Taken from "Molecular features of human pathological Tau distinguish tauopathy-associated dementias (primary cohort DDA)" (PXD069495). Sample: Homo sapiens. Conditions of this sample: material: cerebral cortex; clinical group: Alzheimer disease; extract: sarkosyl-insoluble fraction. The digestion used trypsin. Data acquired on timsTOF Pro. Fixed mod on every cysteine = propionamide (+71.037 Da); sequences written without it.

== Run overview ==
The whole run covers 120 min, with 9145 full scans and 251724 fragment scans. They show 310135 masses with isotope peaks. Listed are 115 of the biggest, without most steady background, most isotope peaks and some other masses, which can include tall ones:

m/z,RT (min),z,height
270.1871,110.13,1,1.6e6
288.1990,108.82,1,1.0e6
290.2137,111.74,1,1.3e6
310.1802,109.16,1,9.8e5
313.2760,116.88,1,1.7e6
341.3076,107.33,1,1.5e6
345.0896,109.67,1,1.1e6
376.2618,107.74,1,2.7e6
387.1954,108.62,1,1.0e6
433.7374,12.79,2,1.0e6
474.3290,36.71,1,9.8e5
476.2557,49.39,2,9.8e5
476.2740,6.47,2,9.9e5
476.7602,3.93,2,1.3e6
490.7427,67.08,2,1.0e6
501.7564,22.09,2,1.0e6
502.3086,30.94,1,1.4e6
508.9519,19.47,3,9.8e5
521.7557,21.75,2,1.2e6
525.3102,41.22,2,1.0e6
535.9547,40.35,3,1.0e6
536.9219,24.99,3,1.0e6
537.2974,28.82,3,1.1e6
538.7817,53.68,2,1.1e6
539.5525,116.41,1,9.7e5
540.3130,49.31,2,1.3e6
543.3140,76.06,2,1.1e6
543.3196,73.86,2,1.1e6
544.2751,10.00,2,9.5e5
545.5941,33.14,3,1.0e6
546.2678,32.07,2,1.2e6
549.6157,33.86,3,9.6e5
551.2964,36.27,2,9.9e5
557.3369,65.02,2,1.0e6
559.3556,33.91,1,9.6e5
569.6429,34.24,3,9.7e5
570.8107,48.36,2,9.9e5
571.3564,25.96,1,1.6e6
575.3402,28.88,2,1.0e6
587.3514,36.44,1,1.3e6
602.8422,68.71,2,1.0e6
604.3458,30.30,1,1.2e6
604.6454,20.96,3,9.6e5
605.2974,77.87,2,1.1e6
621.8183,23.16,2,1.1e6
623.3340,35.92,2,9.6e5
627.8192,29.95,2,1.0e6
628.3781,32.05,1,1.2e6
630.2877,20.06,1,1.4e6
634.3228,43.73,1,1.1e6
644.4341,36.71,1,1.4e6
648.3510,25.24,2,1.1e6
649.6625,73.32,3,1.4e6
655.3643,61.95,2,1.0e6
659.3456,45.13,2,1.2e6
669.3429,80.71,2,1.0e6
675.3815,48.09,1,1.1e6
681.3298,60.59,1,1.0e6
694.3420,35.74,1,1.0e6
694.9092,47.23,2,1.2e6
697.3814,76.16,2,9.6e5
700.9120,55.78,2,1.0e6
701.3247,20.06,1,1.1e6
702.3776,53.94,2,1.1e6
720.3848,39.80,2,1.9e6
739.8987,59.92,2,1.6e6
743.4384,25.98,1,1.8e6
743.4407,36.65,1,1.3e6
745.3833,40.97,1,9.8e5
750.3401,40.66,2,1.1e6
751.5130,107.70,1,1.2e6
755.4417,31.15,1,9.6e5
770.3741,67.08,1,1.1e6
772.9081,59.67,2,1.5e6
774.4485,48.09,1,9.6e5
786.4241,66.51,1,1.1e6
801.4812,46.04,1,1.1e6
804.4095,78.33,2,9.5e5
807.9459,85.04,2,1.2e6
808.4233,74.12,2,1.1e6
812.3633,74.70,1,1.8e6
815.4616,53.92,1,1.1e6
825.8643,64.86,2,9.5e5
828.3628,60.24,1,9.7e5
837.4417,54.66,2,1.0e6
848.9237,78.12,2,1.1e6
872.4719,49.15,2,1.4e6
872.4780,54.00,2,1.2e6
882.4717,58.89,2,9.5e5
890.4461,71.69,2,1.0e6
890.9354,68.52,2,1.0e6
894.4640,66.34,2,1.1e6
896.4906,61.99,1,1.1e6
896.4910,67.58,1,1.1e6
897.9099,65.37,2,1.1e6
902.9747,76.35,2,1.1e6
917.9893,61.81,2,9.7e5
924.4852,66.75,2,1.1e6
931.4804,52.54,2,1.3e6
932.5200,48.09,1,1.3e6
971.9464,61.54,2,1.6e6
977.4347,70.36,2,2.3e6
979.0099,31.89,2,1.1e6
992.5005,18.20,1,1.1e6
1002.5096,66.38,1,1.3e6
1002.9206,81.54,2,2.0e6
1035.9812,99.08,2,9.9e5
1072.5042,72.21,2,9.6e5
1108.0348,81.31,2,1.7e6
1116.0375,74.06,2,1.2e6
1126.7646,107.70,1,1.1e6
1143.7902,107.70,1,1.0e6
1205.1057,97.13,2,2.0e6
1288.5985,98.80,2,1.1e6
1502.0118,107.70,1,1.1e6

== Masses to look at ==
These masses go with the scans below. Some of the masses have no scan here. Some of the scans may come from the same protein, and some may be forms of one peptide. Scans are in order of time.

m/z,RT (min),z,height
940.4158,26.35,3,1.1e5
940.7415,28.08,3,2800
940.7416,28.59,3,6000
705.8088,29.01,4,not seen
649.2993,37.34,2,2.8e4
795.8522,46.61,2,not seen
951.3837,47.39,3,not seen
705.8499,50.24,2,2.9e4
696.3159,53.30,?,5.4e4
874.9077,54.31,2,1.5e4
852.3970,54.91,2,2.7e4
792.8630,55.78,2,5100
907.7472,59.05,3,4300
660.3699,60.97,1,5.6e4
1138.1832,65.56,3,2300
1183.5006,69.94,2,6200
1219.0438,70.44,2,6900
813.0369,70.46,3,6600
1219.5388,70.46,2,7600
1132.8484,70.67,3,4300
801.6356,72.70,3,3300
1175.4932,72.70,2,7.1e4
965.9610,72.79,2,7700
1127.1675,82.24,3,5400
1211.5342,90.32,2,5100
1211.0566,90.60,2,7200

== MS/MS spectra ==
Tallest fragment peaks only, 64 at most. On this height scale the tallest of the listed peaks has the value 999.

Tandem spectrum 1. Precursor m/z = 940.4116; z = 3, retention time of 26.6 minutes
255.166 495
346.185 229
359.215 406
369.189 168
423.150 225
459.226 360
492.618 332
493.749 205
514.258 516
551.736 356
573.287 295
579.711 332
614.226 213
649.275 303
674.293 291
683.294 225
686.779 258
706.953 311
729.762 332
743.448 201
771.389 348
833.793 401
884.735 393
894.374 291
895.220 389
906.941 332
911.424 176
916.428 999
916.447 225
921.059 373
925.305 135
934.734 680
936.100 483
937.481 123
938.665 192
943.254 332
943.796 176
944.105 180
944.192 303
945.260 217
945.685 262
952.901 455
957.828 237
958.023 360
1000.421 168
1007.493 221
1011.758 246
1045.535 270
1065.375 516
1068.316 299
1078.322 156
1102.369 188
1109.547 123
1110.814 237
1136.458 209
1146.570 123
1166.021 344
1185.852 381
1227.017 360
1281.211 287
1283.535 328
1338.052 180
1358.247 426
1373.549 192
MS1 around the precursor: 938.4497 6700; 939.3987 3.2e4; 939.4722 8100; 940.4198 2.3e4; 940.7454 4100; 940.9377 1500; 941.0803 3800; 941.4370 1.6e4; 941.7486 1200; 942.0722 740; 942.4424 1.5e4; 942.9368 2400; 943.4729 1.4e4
Identified fragments: 346.185 y3+; 369.189 b3+; 514.258 y9-NH3++; 573.287 y10++; 649.275 y5+; 686.779 b12++; 916.428 y8+; 934.734 parent-NH3+++; 1000.421 b9+; 1283.535 y22++
Possible peptides: {"RPDGEGCVDENECQTKPGICENGR": 0.90}

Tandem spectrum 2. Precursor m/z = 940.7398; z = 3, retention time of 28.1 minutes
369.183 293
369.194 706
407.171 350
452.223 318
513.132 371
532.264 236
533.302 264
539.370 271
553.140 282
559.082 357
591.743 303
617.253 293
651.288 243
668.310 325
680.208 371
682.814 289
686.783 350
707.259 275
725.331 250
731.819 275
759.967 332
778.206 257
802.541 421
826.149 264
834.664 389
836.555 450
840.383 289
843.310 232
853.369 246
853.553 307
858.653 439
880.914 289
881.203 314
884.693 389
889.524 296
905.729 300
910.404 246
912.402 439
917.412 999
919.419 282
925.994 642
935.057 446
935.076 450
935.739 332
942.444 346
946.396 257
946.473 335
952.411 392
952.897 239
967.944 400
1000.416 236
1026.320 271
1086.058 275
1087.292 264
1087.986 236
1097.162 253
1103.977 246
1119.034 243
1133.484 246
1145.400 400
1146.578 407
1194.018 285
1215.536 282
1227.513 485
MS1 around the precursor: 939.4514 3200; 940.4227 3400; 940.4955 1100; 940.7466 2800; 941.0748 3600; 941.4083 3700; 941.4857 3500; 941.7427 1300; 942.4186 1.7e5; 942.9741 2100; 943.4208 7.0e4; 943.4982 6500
Identified fragments: 369.183 b3+; 686.783 b12++; 917.412 y8+; 935.057 parent-NH3+++; 952.411 b16++; 1000.416 b9+; 1133.484 y19++; 1146.578 y10+
Possible peptides: {"RPDGEGCVDENECQTKPGICEN(deam)GR": 0.45, "something unlisted": 0.55}

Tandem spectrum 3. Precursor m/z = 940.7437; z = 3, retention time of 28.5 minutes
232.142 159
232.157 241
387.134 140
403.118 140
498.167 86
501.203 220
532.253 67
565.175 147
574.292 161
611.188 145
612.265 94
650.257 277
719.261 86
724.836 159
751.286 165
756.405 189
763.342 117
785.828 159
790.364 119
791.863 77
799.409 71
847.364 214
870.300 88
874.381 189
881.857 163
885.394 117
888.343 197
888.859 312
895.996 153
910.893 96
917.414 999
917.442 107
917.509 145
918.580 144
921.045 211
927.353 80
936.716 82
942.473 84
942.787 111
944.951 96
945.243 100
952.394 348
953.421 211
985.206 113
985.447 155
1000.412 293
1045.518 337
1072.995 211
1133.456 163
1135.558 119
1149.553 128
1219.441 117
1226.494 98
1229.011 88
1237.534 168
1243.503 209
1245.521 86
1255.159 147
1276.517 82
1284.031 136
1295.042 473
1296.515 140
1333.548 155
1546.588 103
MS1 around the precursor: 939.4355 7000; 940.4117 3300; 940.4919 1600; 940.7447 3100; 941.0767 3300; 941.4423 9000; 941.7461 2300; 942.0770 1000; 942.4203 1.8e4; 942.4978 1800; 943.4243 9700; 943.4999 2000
Relative to scan 1, the neutral mass is about 1.00 Da heavier. The peaks in common include scan 1's b9+. Moved by the same mass, divided by the ion's charge: scan 1's y5+ to 650.257, y8+ to 917.414, y22++ to 1284.031.
Identified fragments: 232.142 y2+; 532.253 CQTK internal; 612.265 b6+; 650.257 y5+; 724.836 y12++; 763.342 y6+; 885.394 b8+; 888.343 b15++; 910.893 y15++; 917.414 y8+; 952.394 b16++; 1000.412 b9+; 1045.518 y9+; 1226.494 y21++; 1229.011 b21-NH3++; 1237.534 b21++; 1243.503 b11+; 1284.031 y22++; 1295.042 b22++; 1546.588 b13+
Possible peptides: {"RPDGEGCVDENECQTKPGICEN(deam)GR": 0.98}

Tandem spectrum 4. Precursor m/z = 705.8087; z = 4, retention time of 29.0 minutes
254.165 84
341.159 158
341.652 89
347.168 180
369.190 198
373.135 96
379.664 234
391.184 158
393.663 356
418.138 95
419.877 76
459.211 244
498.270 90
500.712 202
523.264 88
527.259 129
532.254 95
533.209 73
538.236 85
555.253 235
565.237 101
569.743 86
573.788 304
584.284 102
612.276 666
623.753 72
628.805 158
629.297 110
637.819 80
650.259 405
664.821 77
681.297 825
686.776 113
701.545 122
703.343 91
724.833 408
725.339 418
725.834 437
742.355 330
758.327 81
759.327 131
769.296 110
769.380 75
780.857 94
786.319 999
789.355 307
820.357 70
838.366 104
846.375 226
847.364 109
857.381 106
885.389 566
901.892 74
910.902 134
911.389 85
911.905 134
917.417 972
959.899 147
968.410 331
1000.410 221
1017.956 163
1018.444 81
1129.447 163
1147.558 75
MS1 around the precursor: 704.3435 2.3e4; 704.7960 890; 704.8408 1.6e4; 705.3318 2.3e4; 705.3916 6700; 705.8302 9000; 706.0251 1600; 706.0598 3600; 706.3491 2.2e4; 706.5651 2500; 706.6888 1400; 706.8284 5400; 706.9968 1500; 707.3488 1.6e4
The same neutral mass as scan 3, in a different charge state. Recurring here: scan 3's b6+, b8+, b9+, y5+, y8+, y12++ and y15++.
Identified fragments: 254.165 b2+; 347.168 y3+; 369.190 b3+; 373.135 ENE internal; 393.663 b7++; 418.138 NEC internal; 459.211 y8++; 500.712 b9++; 523.264 y9++; 527.259 a5+; 532.254 CQTK internal; 538.236 b5-NH3+; 555.253 b5+; 565.237 b10++; 573.788 y10++; 612.276 b6+; 628.805 y11-H2O++; 629.297 y11-NH3++; 637.819 y11++; 650.259 y5+; 686.776 b12++; 701.545 parent-NH3++++; 724.833 y12++; 725.339 y12++ 13C; 725.834 y12++ 13C2; 758.327 a7+; 769.296 b7-NH3+; 780.857 y13-NH3++; 786.319 b7+; 789.355 y13++; 820.357 y7+; 846.375 y14++; 885.389 b8+; 901.892 y15-H2O++; 910.902 y15++; 917.417 y8+; 959.899 y16-NH3++; 968.410 y16++; 1000.410 b9+; 1017.956 y17++; 1129.447 b10+
Possible peptides: {"RPDGEGCVDENECQTKPGICEN(deam)GR": 0.95}

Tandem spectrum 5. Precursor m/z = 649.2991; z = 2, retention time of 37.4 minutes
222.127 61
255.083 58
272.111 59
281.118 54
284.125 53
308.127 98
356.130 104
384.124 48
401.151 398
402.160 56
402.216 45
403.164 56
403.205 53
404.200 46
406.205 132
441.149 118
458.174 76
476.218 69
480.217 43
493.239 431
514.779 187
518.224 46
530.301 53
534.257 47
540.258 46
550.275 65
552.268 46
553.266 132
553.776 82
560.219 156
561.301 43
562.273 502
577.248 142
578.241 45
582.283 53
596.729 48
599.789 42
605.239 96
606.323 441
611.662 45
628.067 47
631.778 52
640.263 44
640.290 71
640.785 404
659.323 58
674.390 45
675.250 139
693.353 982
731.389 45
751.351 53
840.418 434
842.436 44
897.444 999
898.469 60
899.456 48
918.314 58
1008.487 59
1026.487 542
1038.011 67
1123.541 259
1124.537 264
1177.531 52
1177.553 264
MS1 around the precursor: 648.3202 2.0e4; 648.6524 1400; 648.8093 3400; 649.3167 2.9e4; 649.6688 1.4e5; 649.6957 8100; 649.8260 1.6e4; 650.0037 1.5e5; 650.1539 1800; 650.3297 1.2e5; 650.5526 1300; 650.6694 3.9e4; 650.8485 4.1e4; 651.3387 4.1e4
Identified fragments: 272.111 b2+; 284.125 PEG internal; 401.151 b3+; 406.205 y4+; 458.174 b4+; 493.239 y5+; 518.224 PEGFS internal; 553.266 y11-H2O++; 562.273 y11++; 577.248 a5+; 605.239 b5+; 606.323 y6+; 640.290 parent-H2O++; 640.785 parent-NH3++; 693.353 y7+; 840.418 y8+; 897.444 y9+; 1008.487 y10-H2O+; 1026.487 y10+; 1123.541 y11+; 1124.537 y11+ 13C
Possible peptides: {"CPEGFSLSSSGR": 0.99}

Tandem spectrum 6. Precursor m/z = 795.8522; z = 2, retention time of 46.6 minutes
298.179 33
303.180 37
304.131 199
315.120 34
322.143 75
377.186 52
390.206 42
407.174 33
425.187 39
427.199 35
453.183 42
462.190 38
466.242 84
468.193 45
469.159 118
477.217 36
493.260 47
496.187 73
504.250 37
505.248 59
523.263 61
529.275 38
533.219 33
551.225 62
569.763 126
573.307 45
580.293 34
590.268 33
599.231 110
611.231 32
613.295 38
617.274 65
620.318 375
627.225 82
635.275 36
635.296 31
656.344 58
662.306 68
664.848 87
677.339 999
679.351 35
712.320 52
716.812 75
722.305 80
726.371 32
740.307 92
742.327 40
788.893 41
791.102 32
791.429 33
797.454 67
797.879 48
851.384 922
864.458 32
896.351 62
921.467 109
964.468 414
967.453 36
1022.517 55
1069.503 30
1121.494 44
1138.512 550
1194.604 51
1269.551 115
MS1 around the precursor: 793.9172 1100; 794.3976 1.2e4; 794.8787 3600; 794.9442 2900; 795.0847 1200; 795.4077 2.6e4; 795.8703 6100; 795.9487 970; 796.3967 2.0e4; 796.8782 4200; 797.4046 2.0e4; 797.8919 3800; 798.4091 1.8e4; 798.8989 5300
Identified fragments: 303.180 y2+; 304.131 b3-H2O+; 322.143 b3+; 425.187 a4+; 453.183 b4+; 466.242 y3+; 469.159 YMC internal; 523.263 y4+; 569.763 y9++; 599.231 a5+; 620.318 y5+; 627.225 b5+; 635.275 y10++; 677.339 y6+; 712.320 a6+; 716.812 y11++; 722.305 b6-H2O+; 740.307 b6+; 851.384 y7+; 896.351 b7-H2O+; 964.468 y8+; 1121.494 y9-NH3+; 1138.512 y9+; 1269.551 y10+
Possible peptides: {"GTYMCICGPGYQR": 0.99}

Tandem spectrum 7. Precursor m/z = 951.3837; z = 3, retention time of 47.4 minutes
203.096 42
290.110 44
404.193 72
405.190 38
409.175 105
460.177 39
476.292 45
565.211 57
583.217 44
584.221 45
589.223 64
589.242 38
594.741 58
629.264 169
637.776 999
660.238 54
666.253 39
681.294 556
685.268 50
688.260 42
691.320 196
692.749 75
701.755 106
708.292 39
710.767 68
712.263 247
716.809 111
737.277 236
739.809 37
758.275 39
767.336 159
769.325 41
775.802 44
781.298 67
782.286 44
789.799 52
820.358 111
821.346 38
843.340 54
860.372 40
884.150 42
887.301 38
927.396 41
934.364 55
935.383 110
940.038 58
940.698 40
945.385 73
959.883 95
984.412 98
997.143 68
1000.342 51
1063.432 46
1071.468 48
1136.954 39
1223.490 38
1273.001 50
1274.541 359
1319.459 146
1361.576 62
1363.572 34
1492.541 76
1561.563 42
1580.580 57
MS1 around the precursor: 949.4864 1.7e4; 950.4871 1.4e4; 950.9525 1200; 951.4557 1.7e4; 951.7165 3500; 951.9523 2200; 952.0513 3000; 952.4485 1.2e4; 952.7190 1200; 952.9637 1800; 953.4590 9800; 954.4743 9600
Identified fragments: 290.110 b3-H2O+; 404.193 y3+; 409.175 b4+; 565.211 b5-H2O+; 583.217 b5+; 589.242 y9++; 629.264 y10-NH3++; 637.776 y10++; 681.294 y11++; 691.320 y5+; 708.292 y12-NH3++; 712.263 b6+; 716.809 y12++; 758.275 PNQDEC internal; 767.336 y13++; 820.358 y6+; 860.372 y15-H2O++; 935.383 y7+; 945.385 parent-H2O+++; 1000.342 b8+; 1063.432 y8+; 1273.001 y21++; 1274.541 y10+; 1319.459 b11+; 1361.576 y11+; 1561.563 b14-NH3+
Possible peptides: {"GSYTCECNDGFTASPNQDECLDNR": 0.99}

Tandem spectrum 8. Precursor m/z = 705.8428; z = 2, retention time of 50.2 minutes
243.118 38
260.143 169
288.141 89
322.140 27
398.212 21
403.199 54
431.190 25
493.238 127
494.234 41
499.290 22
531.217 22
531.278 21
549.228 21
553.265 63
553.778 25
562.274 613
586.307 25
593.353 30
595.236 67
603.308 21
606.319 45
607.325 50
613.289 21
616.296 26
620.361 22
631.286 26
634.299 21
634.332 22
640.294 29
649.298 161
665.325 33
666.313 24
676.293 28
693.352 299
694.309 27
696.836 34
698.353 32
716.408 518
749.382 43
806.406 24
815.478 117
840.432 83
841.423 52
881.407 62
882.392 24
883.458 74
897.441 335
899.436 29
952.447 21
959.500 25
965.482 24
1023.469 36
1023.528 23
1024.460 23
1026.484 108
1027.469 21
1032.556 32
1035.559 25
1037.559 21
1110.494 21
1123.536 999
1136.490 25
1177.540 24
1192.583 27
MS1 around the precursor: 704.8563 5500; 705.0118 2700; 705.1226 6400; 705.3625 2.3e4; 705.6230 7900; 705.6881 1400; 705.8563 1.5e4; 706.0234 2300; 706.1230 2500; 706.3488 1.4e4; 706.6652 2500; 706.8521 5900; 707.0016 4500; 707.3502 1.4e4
Against scan 5, the neutral mass is about 113.09 Da heavier. The peaks in common include scan 5's y5+, y6+, y7+, y8+, y9+, y10+, y11+ and y11++.
Identified fragments: 260.143 a2+; 288.141 b2+; 431.190 PEGF internal; 493.238 y5+; 553.265 y11-H2O++; 562.274 y11++; 606.319 y6+; 640.294 y12-H2O++; 649.298 y12++; 693.352 y7+; 696.836 parent-H2O++; 840.432 y8+; 897.441 y9+; 1026.484 y10+; 1123.536 y11+
Possible peptides: {"LCPEGFSLSSSGR": 0.99}

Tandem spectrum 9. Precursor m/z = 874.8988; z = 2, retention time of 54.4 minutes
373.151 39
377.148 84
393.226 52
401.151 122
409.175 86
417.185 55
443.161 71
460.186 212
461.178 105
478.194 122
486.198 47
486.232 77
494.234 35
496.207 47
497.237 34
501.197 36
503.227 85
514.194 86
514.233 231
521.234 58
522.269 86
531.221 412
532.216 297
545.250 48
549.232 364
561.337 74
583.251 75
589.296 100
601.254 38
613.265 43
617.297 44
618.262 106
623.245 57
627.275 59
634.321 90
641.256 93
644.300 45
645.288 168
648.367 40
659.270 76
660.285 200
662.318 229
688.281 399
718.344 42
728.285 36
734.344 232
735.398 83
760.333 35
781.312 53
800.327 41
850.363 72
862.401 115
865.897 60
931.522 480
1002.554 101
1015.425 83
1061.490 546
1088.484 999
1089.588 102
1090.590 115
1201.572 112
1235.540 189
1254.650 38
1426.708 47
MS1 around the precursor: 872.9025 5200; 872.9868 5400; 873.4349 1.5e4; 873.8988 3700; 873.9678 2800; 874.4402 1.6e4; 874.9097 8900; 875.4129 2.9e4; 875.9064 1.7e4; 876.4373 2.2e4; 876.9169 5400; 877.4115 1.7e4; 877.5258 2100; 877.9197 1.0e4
Identified fragments: 373.151 a3+; 393.226 y3+; 401.151 b3+; 514.233 b4+; 522.269 y4+; 660.285 a5+; 688.281 b5+; 734.344 y6+; 1015.425 b8+; 1061.490 y9+; 1235.540 y10+
Possible peptides: {"PCELCPTEPDEAFR": 0.70, "something unlisted": 0.30}

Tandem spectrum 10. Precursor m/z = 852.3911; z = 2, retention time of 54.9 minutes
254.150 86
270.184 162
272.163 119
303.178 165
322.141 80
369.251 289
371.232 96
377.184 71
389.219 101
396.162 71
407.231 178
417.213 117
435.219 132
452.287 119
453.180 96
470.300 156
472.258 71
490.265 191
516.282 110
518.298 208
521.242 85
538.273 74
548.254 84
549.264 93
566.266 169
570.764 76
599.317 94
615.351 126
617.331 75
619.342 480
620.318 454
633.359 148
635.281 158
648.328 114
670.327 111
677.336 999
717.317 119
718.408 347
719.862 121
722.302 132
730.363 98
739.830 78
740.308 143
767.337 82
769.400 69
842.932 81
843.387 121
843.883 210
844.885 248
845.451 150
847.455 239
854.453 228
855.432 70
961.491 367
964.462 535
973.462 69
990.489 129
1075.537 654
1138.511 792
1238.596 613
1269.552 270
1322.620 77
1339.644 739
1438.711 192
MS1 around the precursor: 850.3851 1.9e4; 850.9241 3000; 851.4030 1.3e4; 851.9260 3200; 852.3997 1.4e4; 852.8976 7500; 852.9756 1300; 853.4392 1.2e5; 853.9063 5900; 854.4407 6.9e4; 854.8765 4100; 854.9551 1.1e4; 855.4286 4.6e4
Against scan 6, this peptide measures about 113.08 Da heavier. The peaks in common include scan 6's y2+, y5+, y6+, y8+, y9+, y10+ and y10++. Shifted by that mass: scan 6's b3+ to 435.219 (b4+ here), b4+ to 566.266 (b5+ here), b5+ to 740.308 (b6+ here).
Identified fragments: 254.150 b3-H2O+; 272.163 b3+; 303.178 y2+; 322.141 GTY internal; 396.162 TYM internal; 407.231 a4+; 417.213 b4-H2O+; 435.219 b4+; 453.180 GTYM internal; 538.273 a5+; 548.254 b5-H2O+; 566.266 b5+; 620.318 y5+; 635.281 y10++; 677.336 y6+; 722.302 b6-H2O+; 740.308 b6+; 767.337 y12++; 843.387 parent-H2O++; 843.883 parent-NH3++; 964.462 y8+; 1138.511 y9+; 1269.552 y10+
Possible peptides: {"IGTYMCICGPGYQR": 0.99}

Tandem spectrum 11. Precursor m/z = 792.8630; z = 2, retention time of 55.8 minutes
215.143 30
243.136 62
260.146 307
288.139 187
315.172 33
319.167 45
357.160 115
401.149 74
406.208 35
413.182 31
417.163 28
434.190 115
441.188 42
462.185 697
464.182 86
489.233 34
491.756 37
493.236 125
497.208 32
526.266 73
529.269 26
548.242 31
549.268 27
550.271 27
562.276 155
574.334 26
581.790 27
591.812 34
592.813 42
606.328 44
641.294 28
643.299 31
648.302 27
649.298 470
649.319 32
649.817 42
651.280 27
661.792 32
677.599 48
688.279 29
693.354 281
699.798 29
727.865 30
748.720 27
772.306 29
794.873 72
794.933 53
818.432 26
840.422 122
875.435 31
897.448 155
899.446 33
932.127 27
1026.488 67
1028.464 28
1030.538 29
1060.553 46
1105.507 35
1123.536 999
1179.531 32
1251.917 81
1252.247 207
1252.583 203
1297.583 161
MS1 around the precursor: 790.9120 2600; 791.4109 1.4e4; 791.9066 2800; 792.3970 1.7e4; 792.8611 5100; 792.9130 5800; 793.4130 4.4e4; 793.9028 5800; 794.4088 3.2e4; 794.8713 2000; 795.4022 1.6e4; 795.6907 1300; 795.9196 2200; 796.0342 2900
Against scan 8, the neutral mass is about 174.04 Da heavier. Shared peaks include that scan's y6+, y7+, y8+, y9+, y10+, y11+, y11++ and y12++. Moved by the same mass: that scan's b2+ to 462.185 (b3+ here).
Identified fragments: 260.146 a2+; 288.139 b2+; 319.167 y3+; 401.149 CPE internal; 406.208 y4+; 434.190 a3+; 462.185 b3+; 493.236 y5+; 562.276 y11++; 606.328 y6+; 649.298 y12++; 688.279 b5+; 693.354 y7+; 840.422 y8+; 897.448 y9+; 1026.488 y10+; 1123.536 y11+; 1179.531 b10+; 1297.583 y12+
Possible peptides: {"CLCPEGFSLSSSGR": 0.99}

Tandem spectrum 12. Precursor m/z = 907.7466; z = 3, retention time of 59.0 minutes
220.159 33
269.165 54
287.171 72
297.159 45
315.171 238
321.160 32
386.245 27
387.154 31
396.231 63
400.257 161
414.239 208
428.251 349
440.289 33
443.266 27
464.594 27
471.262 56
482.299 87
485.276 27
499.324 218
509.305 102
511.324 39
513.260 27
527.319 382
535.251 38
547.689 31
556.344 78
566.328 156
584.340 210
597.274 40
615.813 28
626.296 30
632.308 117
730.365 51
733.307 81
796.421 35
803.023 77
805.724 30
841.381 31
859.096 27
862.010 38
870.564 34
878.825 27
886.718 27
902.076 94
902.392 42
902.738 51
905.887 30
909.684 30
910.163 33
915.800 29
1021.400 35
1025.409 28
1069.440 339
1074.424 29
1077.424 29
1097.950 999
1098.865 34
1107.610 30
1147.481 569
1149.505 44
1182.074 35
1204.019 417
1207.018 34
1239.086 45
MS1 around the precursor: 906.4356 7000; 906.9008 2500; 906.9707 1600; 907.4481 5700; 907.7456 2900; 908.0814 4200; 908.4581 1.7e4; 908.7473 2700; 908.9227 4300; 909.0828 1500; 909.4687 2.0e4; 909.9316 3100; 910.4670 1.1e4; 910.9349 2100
Identified fragments: 297.159 b4-H2O+; 321.160 y2+; 400.257 a5+; 428.251 b5+; 499.324 a6+; 509.305 b6-H2O+; 527.319 b6+; 535.251 y4+; 556.344 a7+; 566.328 b7-H2O+; 584.340 b7+; 632.308 y5+; 796.421 b9+; 905.887 y15++; 1069.440 y18++; 1097.950 y19++; 1147.481 y20++; 1204.019 y21++
Possible peptides: {"GSGIIVGPDDSAVDMDECKEPDVCK": 0.90}

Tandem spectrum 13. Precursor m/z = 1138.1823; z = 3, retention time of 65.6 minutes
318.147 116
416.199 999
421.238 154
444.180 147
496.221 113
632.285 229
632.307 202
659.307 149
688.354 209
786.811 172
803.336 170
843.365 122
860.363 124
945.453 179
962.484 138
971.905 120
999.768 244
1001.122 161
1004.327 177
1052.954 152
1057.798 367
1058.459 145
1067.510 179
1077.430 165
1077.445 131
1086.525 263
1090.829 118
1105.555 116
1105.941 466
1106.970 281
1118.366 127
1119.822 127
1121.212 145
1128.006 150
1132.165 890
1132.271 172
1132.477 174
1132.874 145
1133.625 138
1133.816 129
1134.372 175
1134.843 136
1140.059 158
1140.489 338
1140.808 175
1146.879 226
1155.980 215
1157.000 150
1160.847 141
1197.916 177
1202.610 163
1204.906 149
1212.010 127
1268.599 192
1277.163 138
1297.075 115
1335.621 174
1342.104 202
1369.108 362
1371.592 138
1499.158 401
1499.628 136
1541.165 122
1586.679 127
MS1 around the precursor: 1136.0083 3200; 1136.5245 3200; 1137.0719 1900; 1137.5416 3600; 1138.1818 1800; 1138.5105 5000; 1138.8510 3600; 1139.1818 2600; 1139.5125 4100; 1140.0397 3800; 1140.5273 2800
Identified fragments: 416.199 b3+; 496.221 b4-NH3+; 632.307 y5+; 803.336 b7-NH3+; 860.363 b8-NH3+; 999.768 y27+++; 1077.430 y18++; 1086.525 b10-NH3+; 1105.941 y19++; 1132.165 parent-H2O+++; 1132.477 parent-NH3+++; 1202.610 b11+; 1212.010 y21++; 1297.075 y23++; 1369.108 y25++; 1499.158 y27++
Possible peptides: {"QICPYGSGIIVGPDDSAVDM(ox)DECKEPDVCK": 0.60, "something unlisted": 0.40}

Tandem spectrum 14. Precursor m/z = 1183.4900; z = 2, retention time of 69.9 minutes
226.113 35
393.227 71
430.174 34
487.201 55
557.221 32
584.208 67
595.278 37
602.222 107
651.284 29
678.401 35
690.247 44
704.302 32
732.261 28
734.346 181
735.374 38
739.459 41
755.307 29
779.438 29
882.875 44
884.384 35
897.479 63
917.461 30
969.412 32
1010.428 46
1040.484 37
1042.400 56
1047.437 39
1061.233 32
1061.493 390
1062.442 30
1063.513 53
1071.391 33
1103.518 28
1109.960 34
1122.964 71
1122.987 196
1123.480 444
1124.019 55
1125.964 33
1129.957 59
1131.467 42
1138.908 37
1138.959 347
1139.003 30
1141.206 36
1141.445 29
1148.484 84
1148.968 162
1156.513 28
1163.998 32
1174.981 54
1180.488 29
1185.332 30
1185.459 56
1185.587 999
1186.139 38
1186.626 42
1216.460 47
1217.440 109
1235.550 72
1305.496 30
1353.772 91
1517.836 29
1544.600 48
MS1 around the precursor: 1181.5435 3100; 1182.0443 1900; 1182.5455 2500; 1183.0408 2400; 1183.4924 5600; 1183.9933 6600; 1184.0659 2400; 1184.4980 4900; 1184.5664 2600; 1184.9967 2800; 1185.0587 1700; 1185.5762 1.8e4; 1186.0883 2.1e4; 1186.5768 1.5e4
Identified fragments: 393.227 y3+; 430.174 b4+; 487.201 b5+; 584.208 b6-H2O+; 602.222 b6+; 734.346 y6+; 882.875 y14++; 1061.493 y9+; 1174.981 parent-NH3++; 1235.550 y10+; 1305.496 b11+
Possible peptides: {"GEGWGDP(ox)CELCPTEPDEAFR": 0.40, "something unlisted": 0.60}

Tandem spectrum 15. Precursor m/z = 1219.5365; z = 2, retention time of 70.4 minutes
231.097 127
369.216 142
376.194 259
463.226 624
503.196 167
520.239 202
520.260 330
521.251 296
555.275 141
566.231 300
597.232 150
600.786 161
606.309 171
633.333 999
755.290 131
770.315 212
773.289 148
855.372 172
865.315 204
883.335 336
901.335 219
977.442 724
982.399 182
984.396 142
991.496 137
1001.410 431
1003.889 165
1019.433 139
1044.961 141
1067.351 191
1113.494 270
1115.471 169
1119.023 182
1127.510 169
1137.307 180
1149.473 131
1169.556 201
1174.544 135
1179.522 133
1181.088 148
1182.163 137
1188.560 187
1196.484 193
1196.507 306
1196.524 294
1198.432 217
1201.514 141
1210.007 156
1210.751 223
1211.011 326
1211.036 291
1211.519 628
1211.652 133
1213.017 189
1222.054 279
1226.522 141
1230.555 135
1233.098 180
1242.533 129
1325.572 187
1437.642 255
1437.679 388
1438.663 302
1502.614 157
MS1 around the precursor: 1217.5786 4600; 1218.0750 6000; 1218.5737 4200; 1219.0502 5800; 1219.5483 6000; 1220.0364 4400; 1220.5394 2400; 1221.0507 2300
Identified fragments: 376.194 y3+; 463.226 y4+; 633.333 y6+; 883.335 b7-H2O+; 901.335 b7+; 982.399 b8-H2O+; 1044.961 y17++; 1113.494 b9+; 1196.507 y10+; 1211.011 parent-NH3++; 1211.519 parent-NH3++ 13C; 1242.533 b10+; 1325.572 y11+; 1438.663 y12+
Possible peptides: {"EGYCFTEVLQ(deam)NM(ox)CQIGSSNR": 0.65, "EGYCFTEVLQNM(ox)CQIGSSNR as its M+1 isotope": 0.10, "something unlisted": 0.25}
A deamidated peptide is hard to tell from a heavier isotope of the unmodified one.

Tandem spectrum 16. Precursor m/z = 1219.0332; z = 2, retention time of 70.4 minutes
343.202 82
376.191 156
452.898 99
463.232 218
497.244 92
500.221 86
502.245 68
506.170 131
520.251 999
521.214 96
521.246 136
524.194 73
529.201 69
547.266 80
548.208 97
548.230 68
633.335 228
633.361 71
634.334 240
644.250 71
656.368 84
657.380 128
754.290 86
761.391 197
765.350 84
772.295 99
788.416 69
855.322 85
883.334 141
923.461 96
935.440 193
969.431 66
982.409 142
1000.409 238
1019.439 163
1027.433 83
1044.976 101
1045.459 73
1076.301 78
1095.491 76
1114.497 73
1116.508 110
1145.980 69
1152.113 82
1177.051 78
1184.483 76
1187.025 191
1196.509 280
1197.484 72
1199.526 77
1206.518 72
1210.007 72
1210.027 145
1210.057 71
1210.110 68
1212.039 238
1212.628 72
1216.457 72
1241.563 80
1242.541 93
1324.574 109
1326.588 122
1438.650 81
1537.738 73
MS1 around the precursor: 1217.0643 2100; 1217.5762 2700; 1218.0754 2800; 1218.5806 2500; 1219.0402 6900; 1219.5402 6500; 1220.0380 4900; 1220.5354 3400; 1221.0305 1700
Identified fragments: 376.191 y3+; 463.232 y4+; 502.245 y5-H2O+; 506.170 b4-H2O+; 520.251 y5+; 633.335 y6+; 754.290 b6-H2O+; 761.391 y7+; 772.295 b6+; 883.334 b7-H2O+; 935.440 y8+; 982.409 b8-H2O+; 1000.409 b8+; 1095.491 b9-H2O+; 1145.980 y19-NH3++; 1196.509 y10+; 1210.027 parent-H2O++; 1241.563 b10+; 1324.574 y11+
Possible peptides: {"EGYCFTEVLQNM(ox)CQIGSSNR": 0.99}

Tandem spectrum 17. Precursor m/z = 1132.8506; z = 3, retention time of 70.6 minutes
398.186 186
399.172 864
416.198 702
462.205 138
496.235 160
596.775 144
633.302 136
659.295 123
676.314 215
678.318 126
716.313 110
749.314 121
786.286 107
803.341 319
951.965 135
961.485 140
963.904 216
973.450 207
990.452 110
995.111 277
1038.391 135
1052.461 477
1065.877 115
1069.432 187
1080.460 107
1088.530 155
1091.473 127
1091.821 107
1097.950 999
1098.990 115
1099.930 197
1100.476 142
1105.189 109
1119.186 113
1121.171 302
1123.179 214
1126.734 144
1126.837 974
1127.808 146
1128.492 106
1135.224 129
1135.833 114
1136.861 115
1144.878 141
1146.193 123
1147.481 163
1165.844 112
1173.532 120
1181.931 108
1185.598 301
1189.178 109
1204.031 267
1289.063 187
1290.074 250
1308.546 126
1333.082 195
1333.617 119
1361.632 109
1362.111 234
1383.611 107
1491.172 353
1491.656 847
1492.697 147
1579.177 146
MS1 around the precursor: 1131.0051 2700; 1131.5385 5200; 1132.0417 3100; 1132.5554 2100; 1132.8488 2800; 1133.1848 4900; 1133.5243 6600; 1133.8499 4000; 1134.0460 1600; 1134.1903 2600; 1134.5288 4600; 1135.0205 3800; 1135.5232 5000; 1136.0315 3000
Against scan 12, this peptide measures about 675.31 Da heavier. The peaks in common include scan 12's y18++, y19++, y20++ and y21++.
Identified fragments: 398.186 b3-H2O+; 399.172 b3-NH3+; 416.198 b3+; 596.775 y9++; 659.295 b5-NH3+; 676.314 b5+; 716.313 b6-NH3+; 803.341 b7-NH3+; 973.450 b9-NH3+; 990.452 b9+; 1052.461 y28+++; 1069.432 y18++; 1097.950 y19++; 1126.837 parent-H2O+++; 1147.481 y20++; 1185.598 b11-NH3+; 1204.031 y21++; 1289.063 y23++; 1491.172 y27++
Possible peptides: {"QICPYGSGIIVGPDDSAVDMDECKEPDVCK": 0.90}

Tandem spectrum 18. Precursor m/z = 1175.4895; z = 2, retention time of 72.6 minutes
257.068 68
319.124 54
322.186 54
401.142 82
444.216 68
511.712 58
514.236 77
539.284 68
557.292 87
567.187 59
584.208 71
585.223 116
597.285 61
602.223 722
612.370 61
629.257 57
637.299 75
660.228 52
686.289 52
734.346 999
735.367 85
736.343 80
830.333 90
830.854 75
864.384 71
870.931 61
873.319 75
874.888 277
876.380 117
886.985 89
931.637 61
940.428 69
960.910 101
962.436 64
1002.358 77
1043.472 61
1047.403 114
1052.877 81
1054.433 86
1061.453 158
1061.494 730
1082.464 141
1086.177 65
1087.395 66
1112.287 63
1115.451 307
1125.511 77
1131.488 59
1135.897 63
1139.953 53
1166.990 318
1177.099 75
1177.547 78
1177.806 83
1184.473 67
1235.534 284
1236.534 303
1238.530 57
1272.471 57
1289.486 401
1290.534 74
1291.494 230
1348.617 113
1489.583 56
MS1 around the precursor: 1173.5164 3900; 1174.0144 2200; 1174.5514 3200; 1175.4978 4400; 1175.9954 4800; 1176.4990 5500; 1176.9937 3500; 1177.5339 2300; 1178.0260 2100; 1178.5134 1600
Identified fragments: 322.186 y2+; 514.236 PCEL internal; 584.208 b6-H2O+; 602.223 b6+; 637.299 y5+; 734.346 y6+; 873.319 b8+; 874.888 y14++; 960.910 y16++; 1002.358 b9+; 1043.472 y9-H2O+; 1061.494 y9+; 1082.464 y18++; 1115.451 b10+; 1166.990 parent-NH3++; 1235.534 y10+; 1236.534 y10+ 13C; 1289.486 b11+; 1348.617 y11+
Possible peptides: {"GEGWGDPCELCPTEPDEAFR": 0.99}

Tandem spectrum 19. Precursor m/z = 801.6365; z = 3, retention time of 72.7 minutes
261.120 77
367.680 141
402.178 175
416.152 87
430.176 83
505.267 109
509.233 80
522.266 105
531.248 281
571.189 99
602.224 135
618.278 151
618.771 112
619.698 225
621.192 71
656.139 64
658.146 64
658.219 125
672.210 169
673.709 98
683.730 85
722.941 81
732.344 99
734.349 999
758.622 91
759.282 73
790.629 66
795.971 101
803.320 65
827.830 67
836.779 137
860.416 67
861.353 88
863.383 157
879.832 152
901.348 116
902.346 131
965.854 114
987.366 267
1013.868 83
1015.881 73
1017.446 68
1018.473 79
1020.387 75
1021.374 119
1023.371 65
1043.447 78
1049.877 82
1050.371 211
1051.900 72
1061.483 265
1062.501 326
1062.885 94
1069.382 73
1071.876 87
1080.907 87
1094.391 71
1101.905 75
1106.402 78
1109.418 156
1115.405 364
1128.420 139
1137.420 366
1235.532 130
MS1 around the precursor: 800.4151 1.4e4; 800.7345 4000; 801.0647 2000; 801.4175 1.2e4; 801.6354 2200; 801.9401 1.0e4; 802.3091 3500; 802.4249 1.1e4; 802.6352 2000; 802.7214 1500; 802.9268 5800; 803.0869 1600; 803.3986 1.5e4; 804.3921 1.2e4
Identified fragments: 367.680 y6++; 402.178 a4+; 430.176 b4+; 522.266 y4+; 531.248 y9++; 602.224 b6+; 618.278 y10++; 734.349 y6+; 795.971 parent-NH3+++; 863.383 y7+; 901.348 y14++; 987.366 y16++; 1061.483 y9+; 1071.876 y17-NH3++; 1235.532 y10+
Possible peptides: {"GEGWGDPCELCPTEPDEAFR with an iron(III) ion in place of three protons (+52.911 Da) (unlocalised)": 0.40, "something unlisted": 0.60}

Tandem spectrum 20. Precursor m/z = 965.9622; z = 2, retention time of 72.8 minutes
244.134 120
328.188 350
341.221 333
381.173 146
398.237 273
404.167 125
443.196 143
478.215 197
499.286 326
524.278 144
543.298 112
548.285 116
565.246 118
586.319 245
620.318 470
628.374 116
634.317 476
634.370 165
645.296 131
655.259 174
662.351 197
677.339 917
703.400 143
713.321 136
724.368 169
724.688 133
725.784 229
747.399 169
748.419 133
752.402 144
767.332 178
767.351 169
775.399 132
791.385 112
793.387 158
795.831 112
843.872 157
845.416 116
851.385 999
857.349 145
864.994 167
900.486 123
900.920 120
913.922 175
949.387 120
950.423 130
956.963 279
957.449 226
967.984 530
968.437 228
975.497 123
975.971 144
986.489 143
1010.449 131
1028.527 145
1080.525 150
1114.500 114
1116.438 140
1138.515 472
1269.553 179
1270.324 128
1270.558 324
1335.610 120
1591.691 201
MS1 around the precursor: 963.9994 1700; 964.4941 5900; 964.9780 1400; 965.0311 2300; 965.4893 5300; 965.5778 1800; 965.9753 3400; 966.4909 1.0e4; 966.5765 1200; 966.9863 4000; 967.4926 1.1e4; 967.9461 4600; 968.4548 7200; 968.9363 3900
Compared with scan 10, this peptide measures about 227.14 Da heavier. Shared peaks include scan 10's y5+, y6+, y9+, y10+ and y12++. Moved by the same mass: scan 10's b4+ to 662.351 (b6+ here).
Identified fragments: 341.221 b3+; 398.237 b4+; 499.286 b5+; 620.318 y5+; 662.351 b6+; 677.339 y6+; 767.332 y12++; 793.387 b7+; 795.831 y13++; 843.872 y14-NH3++; 851.385 y7+; 950.423 b8-NH3+; 956.963 parent-H2O++; 957.449 parent-NH3++; 1080.525 b9+; 1138.515 y9+; 1269.553 y10+
Possible peptides: {"NLIGTYMCICGPGYQR": 0.99}

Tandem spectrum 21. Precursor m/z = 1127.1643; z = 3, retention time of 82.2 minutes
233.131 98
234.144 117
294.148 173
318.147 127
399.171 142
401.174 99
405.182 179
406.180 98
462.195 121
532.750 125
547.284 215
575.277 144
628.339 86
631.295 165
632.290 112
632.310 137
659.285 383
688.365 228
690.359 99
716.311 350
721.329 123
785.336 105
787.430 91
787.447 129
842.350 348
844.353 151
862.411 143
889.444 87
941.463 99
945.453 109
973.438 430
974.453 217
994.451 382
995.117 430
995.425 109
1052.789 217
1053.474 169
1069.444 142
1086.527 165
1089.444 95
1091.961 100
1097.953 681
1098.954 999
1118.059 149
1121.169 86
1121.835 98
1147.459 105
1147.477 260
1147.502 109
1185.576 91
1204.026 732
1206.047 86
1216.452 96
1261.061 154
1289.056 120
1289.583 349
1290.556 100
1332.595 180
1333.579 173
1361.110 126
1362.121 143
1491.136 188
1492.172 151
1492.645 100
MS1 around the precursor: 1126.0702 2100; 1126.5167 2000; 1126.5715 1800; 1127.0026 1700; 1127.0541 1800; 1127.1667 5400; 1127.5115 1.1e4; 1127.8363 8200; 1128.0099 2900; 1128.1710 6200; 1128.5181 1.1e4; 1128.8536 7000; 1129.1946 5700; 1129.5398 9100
Relative to scan 17, the neutral mass is about 17.06 Da lighter. The peaks in common include scan 17's y18++, y19++, y20++, y21++ and y23++.
Identified fragments: 318.147 PYG internal; 399.171 b3+; 462.195 PYGSG internal; 632.310 y5+; 659.285 b5+; 716.311 b6+; 785.336 b7-H2O+; 842.350 b8-H2O+; 889.444 y7+; 945.453 a9+; 973.438 b9+; 994.451 y27+++; 1069.444 y18++; 1086.527 b10+; 1089.444 y19-NH3++; 1097.953 y19++; 1121.169 parent-H2O+++; 1147.477 y20++; 1185.576 b11+; 1204.026 y21++; 1289.056 y23++; 1290.556 y10-NH3+; 1332.595 y24++; 1361.110 y25++; 1491.136 y27++
Possible peptides: {"(pyro)-QICPYGSGIIVGPDDSAVDMDECKEPDVCK": 0.90}

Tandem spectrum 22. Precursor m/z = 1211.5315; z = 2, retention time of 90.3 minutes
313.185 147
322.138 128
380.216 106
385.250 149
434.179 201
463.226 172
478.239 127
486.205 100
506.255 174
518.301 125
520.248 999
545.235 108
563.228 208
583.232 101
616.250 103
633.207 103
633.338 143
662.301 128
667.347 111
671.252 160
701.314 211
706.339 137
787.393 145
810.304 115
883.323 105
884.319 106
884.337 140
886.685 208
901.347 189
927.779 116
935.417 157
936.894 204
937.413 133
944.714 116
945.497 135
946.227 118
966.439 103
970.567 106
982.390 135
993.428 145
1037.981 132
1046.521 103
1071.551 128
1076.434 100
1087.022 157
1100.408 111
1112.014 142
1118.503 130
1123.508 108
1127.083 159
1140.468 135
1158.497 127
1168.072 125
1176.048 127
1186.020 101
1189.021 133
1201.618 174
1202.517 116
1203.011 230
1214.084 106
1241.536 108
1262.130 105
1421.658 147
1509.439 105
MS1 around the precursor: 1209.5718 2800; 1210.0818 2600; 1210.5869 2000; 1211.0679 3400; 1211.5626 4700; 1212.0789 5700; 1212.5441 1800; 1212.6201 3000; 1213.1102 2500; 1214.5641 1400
Identified fragments: 322.138 a3+; 463.226 y4+; 520.248 y5+; 633.338 y6+; 671.252 b5+; 883.323 b7-H2O+; 884.319 b7-H2O+ 13C; 901.347 b7+; 982.390 b8-H2O+; 1202.517 parent-NH3++; 1203.011 parent-NH3++ 13C; 1241.536 b10+; 1421.658 y12+
Possible peptides: {"EGYCFTEVLQNMCQIGSSNR as its M+1 isotope": 0.55, "EGYCFTEVLQN(deam)MCQIGSSNR": 0.10, "something unlisted": 0.35}
A deamidated peptide is hard to tell from a heavier isotope of the unmodified one.

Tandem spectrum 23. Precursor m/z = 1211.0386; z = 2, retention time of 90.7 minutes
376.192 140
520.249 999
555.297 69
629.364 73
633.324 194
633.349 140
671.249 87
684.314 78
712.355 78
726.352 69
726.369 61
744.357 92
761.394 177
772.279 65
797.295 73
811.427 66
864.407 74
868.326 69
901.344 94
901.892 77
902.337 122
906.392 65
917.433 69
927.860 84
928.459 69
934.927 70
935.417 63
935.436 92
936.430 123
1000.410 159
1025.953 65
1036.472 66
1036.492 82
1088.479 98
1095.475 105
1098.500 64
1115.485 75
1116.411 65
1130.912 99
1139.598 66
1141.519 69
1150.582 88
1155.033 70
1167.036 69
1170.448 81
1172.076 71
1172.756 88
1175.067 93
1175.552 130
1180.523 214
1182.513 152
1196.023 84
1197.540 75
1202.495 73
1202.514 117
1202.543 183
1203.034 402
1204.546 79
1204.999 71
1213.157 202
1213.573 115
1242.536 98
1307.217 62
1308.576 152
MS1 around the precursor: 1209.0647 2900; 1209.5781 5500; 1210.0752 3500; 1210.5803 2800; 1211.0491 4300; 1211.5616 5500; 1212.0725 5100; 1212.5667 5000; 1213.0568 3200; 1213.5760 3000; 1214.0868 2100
Relative to scan 16, this peptide measures about 15.99 Da lighter. Recurring here: that scan's b8+, y3+, y5+, y6+, y7+ and y8+. Shifted by that mass: that scan's y10+ to 1180.523, y11+ to 1308.576.
Identified fragments: 376.192 y3+; 520.249 y5+; 633.324 y6+; 671.249 b5+; 744.357 y7-NH3+; 761.394 y7+; 901.344 b7+; 917.433 y8-H2O+; 935.436 y8+; 1000.410 b8+; 1036.472 y17++; 1095.475 b9-H2O+; 1180.523 y10+; 1202.514 parent-NH3++; 1308.576 y11+
Possible peptides: {"EGYCFTEVLQNMCQIGSSNR": 0.99}

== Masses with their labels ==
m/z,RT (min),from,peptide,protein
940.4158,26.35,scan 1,RPDGEGCVDENECQTKPGICENGR,FBN1
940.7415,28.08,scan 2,RPDGEGCVDENECQTKPGICEN(deam)GR (only a guess),"FBN1, if the peptide is right"
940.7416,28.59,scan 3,RPDGEGCVDENECQTKPGICEN(deam)GR,FBN1
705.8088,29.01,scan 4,RPDGEGCVDENECQTKPGICEN(deam)GR,FBN1
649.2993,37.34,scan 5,CPEGFSLSSSGR,FBN1
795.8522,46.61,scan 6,GTYMCICGPGYQR,FBN1
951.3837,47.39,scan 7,GSYTCECNDGFTASPNQDECLDNR,FBN1
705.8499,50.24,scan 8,LCPEGFSLSSSGR,FBN1
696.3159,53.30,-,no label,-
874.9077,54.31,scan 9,PCELCPTEPDEAFR (uncertain),"FBN1, if the peptide is right"
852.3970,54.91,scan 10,IGTYMCICGPGYQR,FBN1
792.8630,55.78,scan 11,CLCPEGFSLSSSGR,FBN1
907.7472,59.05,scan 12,GSGIIVGPDDSAVDMDECKEPDVCK,FBN1
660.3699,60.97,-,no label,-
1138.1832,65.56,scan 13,QICPYGSGIIVGPDDSAVDM(ox)DECKEPDVCK (uncertain),"FBN1, if the peptide is right"
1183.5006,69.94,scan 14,GEGWGDP(ox)CELCPTEPDEAFR (only a guess),"FBN1, if the peptide is right"
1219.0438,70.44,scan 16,EGYCFTEVLQNM(ox)CQIGSSNR,FBN1
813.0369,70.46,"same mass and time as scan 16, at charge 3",EGYCFTEVLQNM(ox)CQIGSSNR,FBN1
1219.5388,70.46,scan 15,EGYCFTEVLQ(deam)NM(ox)CQIGSSNR (uncertain),"FBN1, if the peptide is right"
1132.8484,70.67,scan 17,QICPYGSGIIVGPDDSAVDMDECKEPDVCK,FBN1
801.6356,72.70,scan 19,"GEGWGDPCELCPTEPDEAFR and an iron(III) ion in place of three protons (+52.911 Da), position not fixed by the fragments (only a guess)","FBN1, if the peptide is right"
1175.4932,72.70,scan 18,GEGWGDPCELCPTEPDEAFR,FBN1
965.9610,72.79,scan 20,NLIGTYMCICGPGYQR,FBN1
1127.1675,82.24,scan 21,(pyro)-QICPYGSGIIVGPDDSAVDMDECKEPDVCK,FBN1
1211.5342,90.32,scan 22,EGYCFTEVLQNMCQIGSSNR as its M+1 isotope (uncertain),"FBN1, if the peptide is right"
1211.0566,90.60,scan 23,EGYCFTEVLQNMCQIGSSNR,FBN1

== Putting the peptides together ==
- Scans 1, 3, 4, 5, 6, 7, 8, 10, 11, 12, 16, 17, 18, 20, 21 and 23: 12 peptides of Fibrillin-1 (FBN1, P35555). These scans cover residues 2038-2051, 2089-2138, 2267-2306 and 2312-2355 of its 2871 residues. Scans 2, 9, 13, 14, 15, 19 and 22 may belong here too.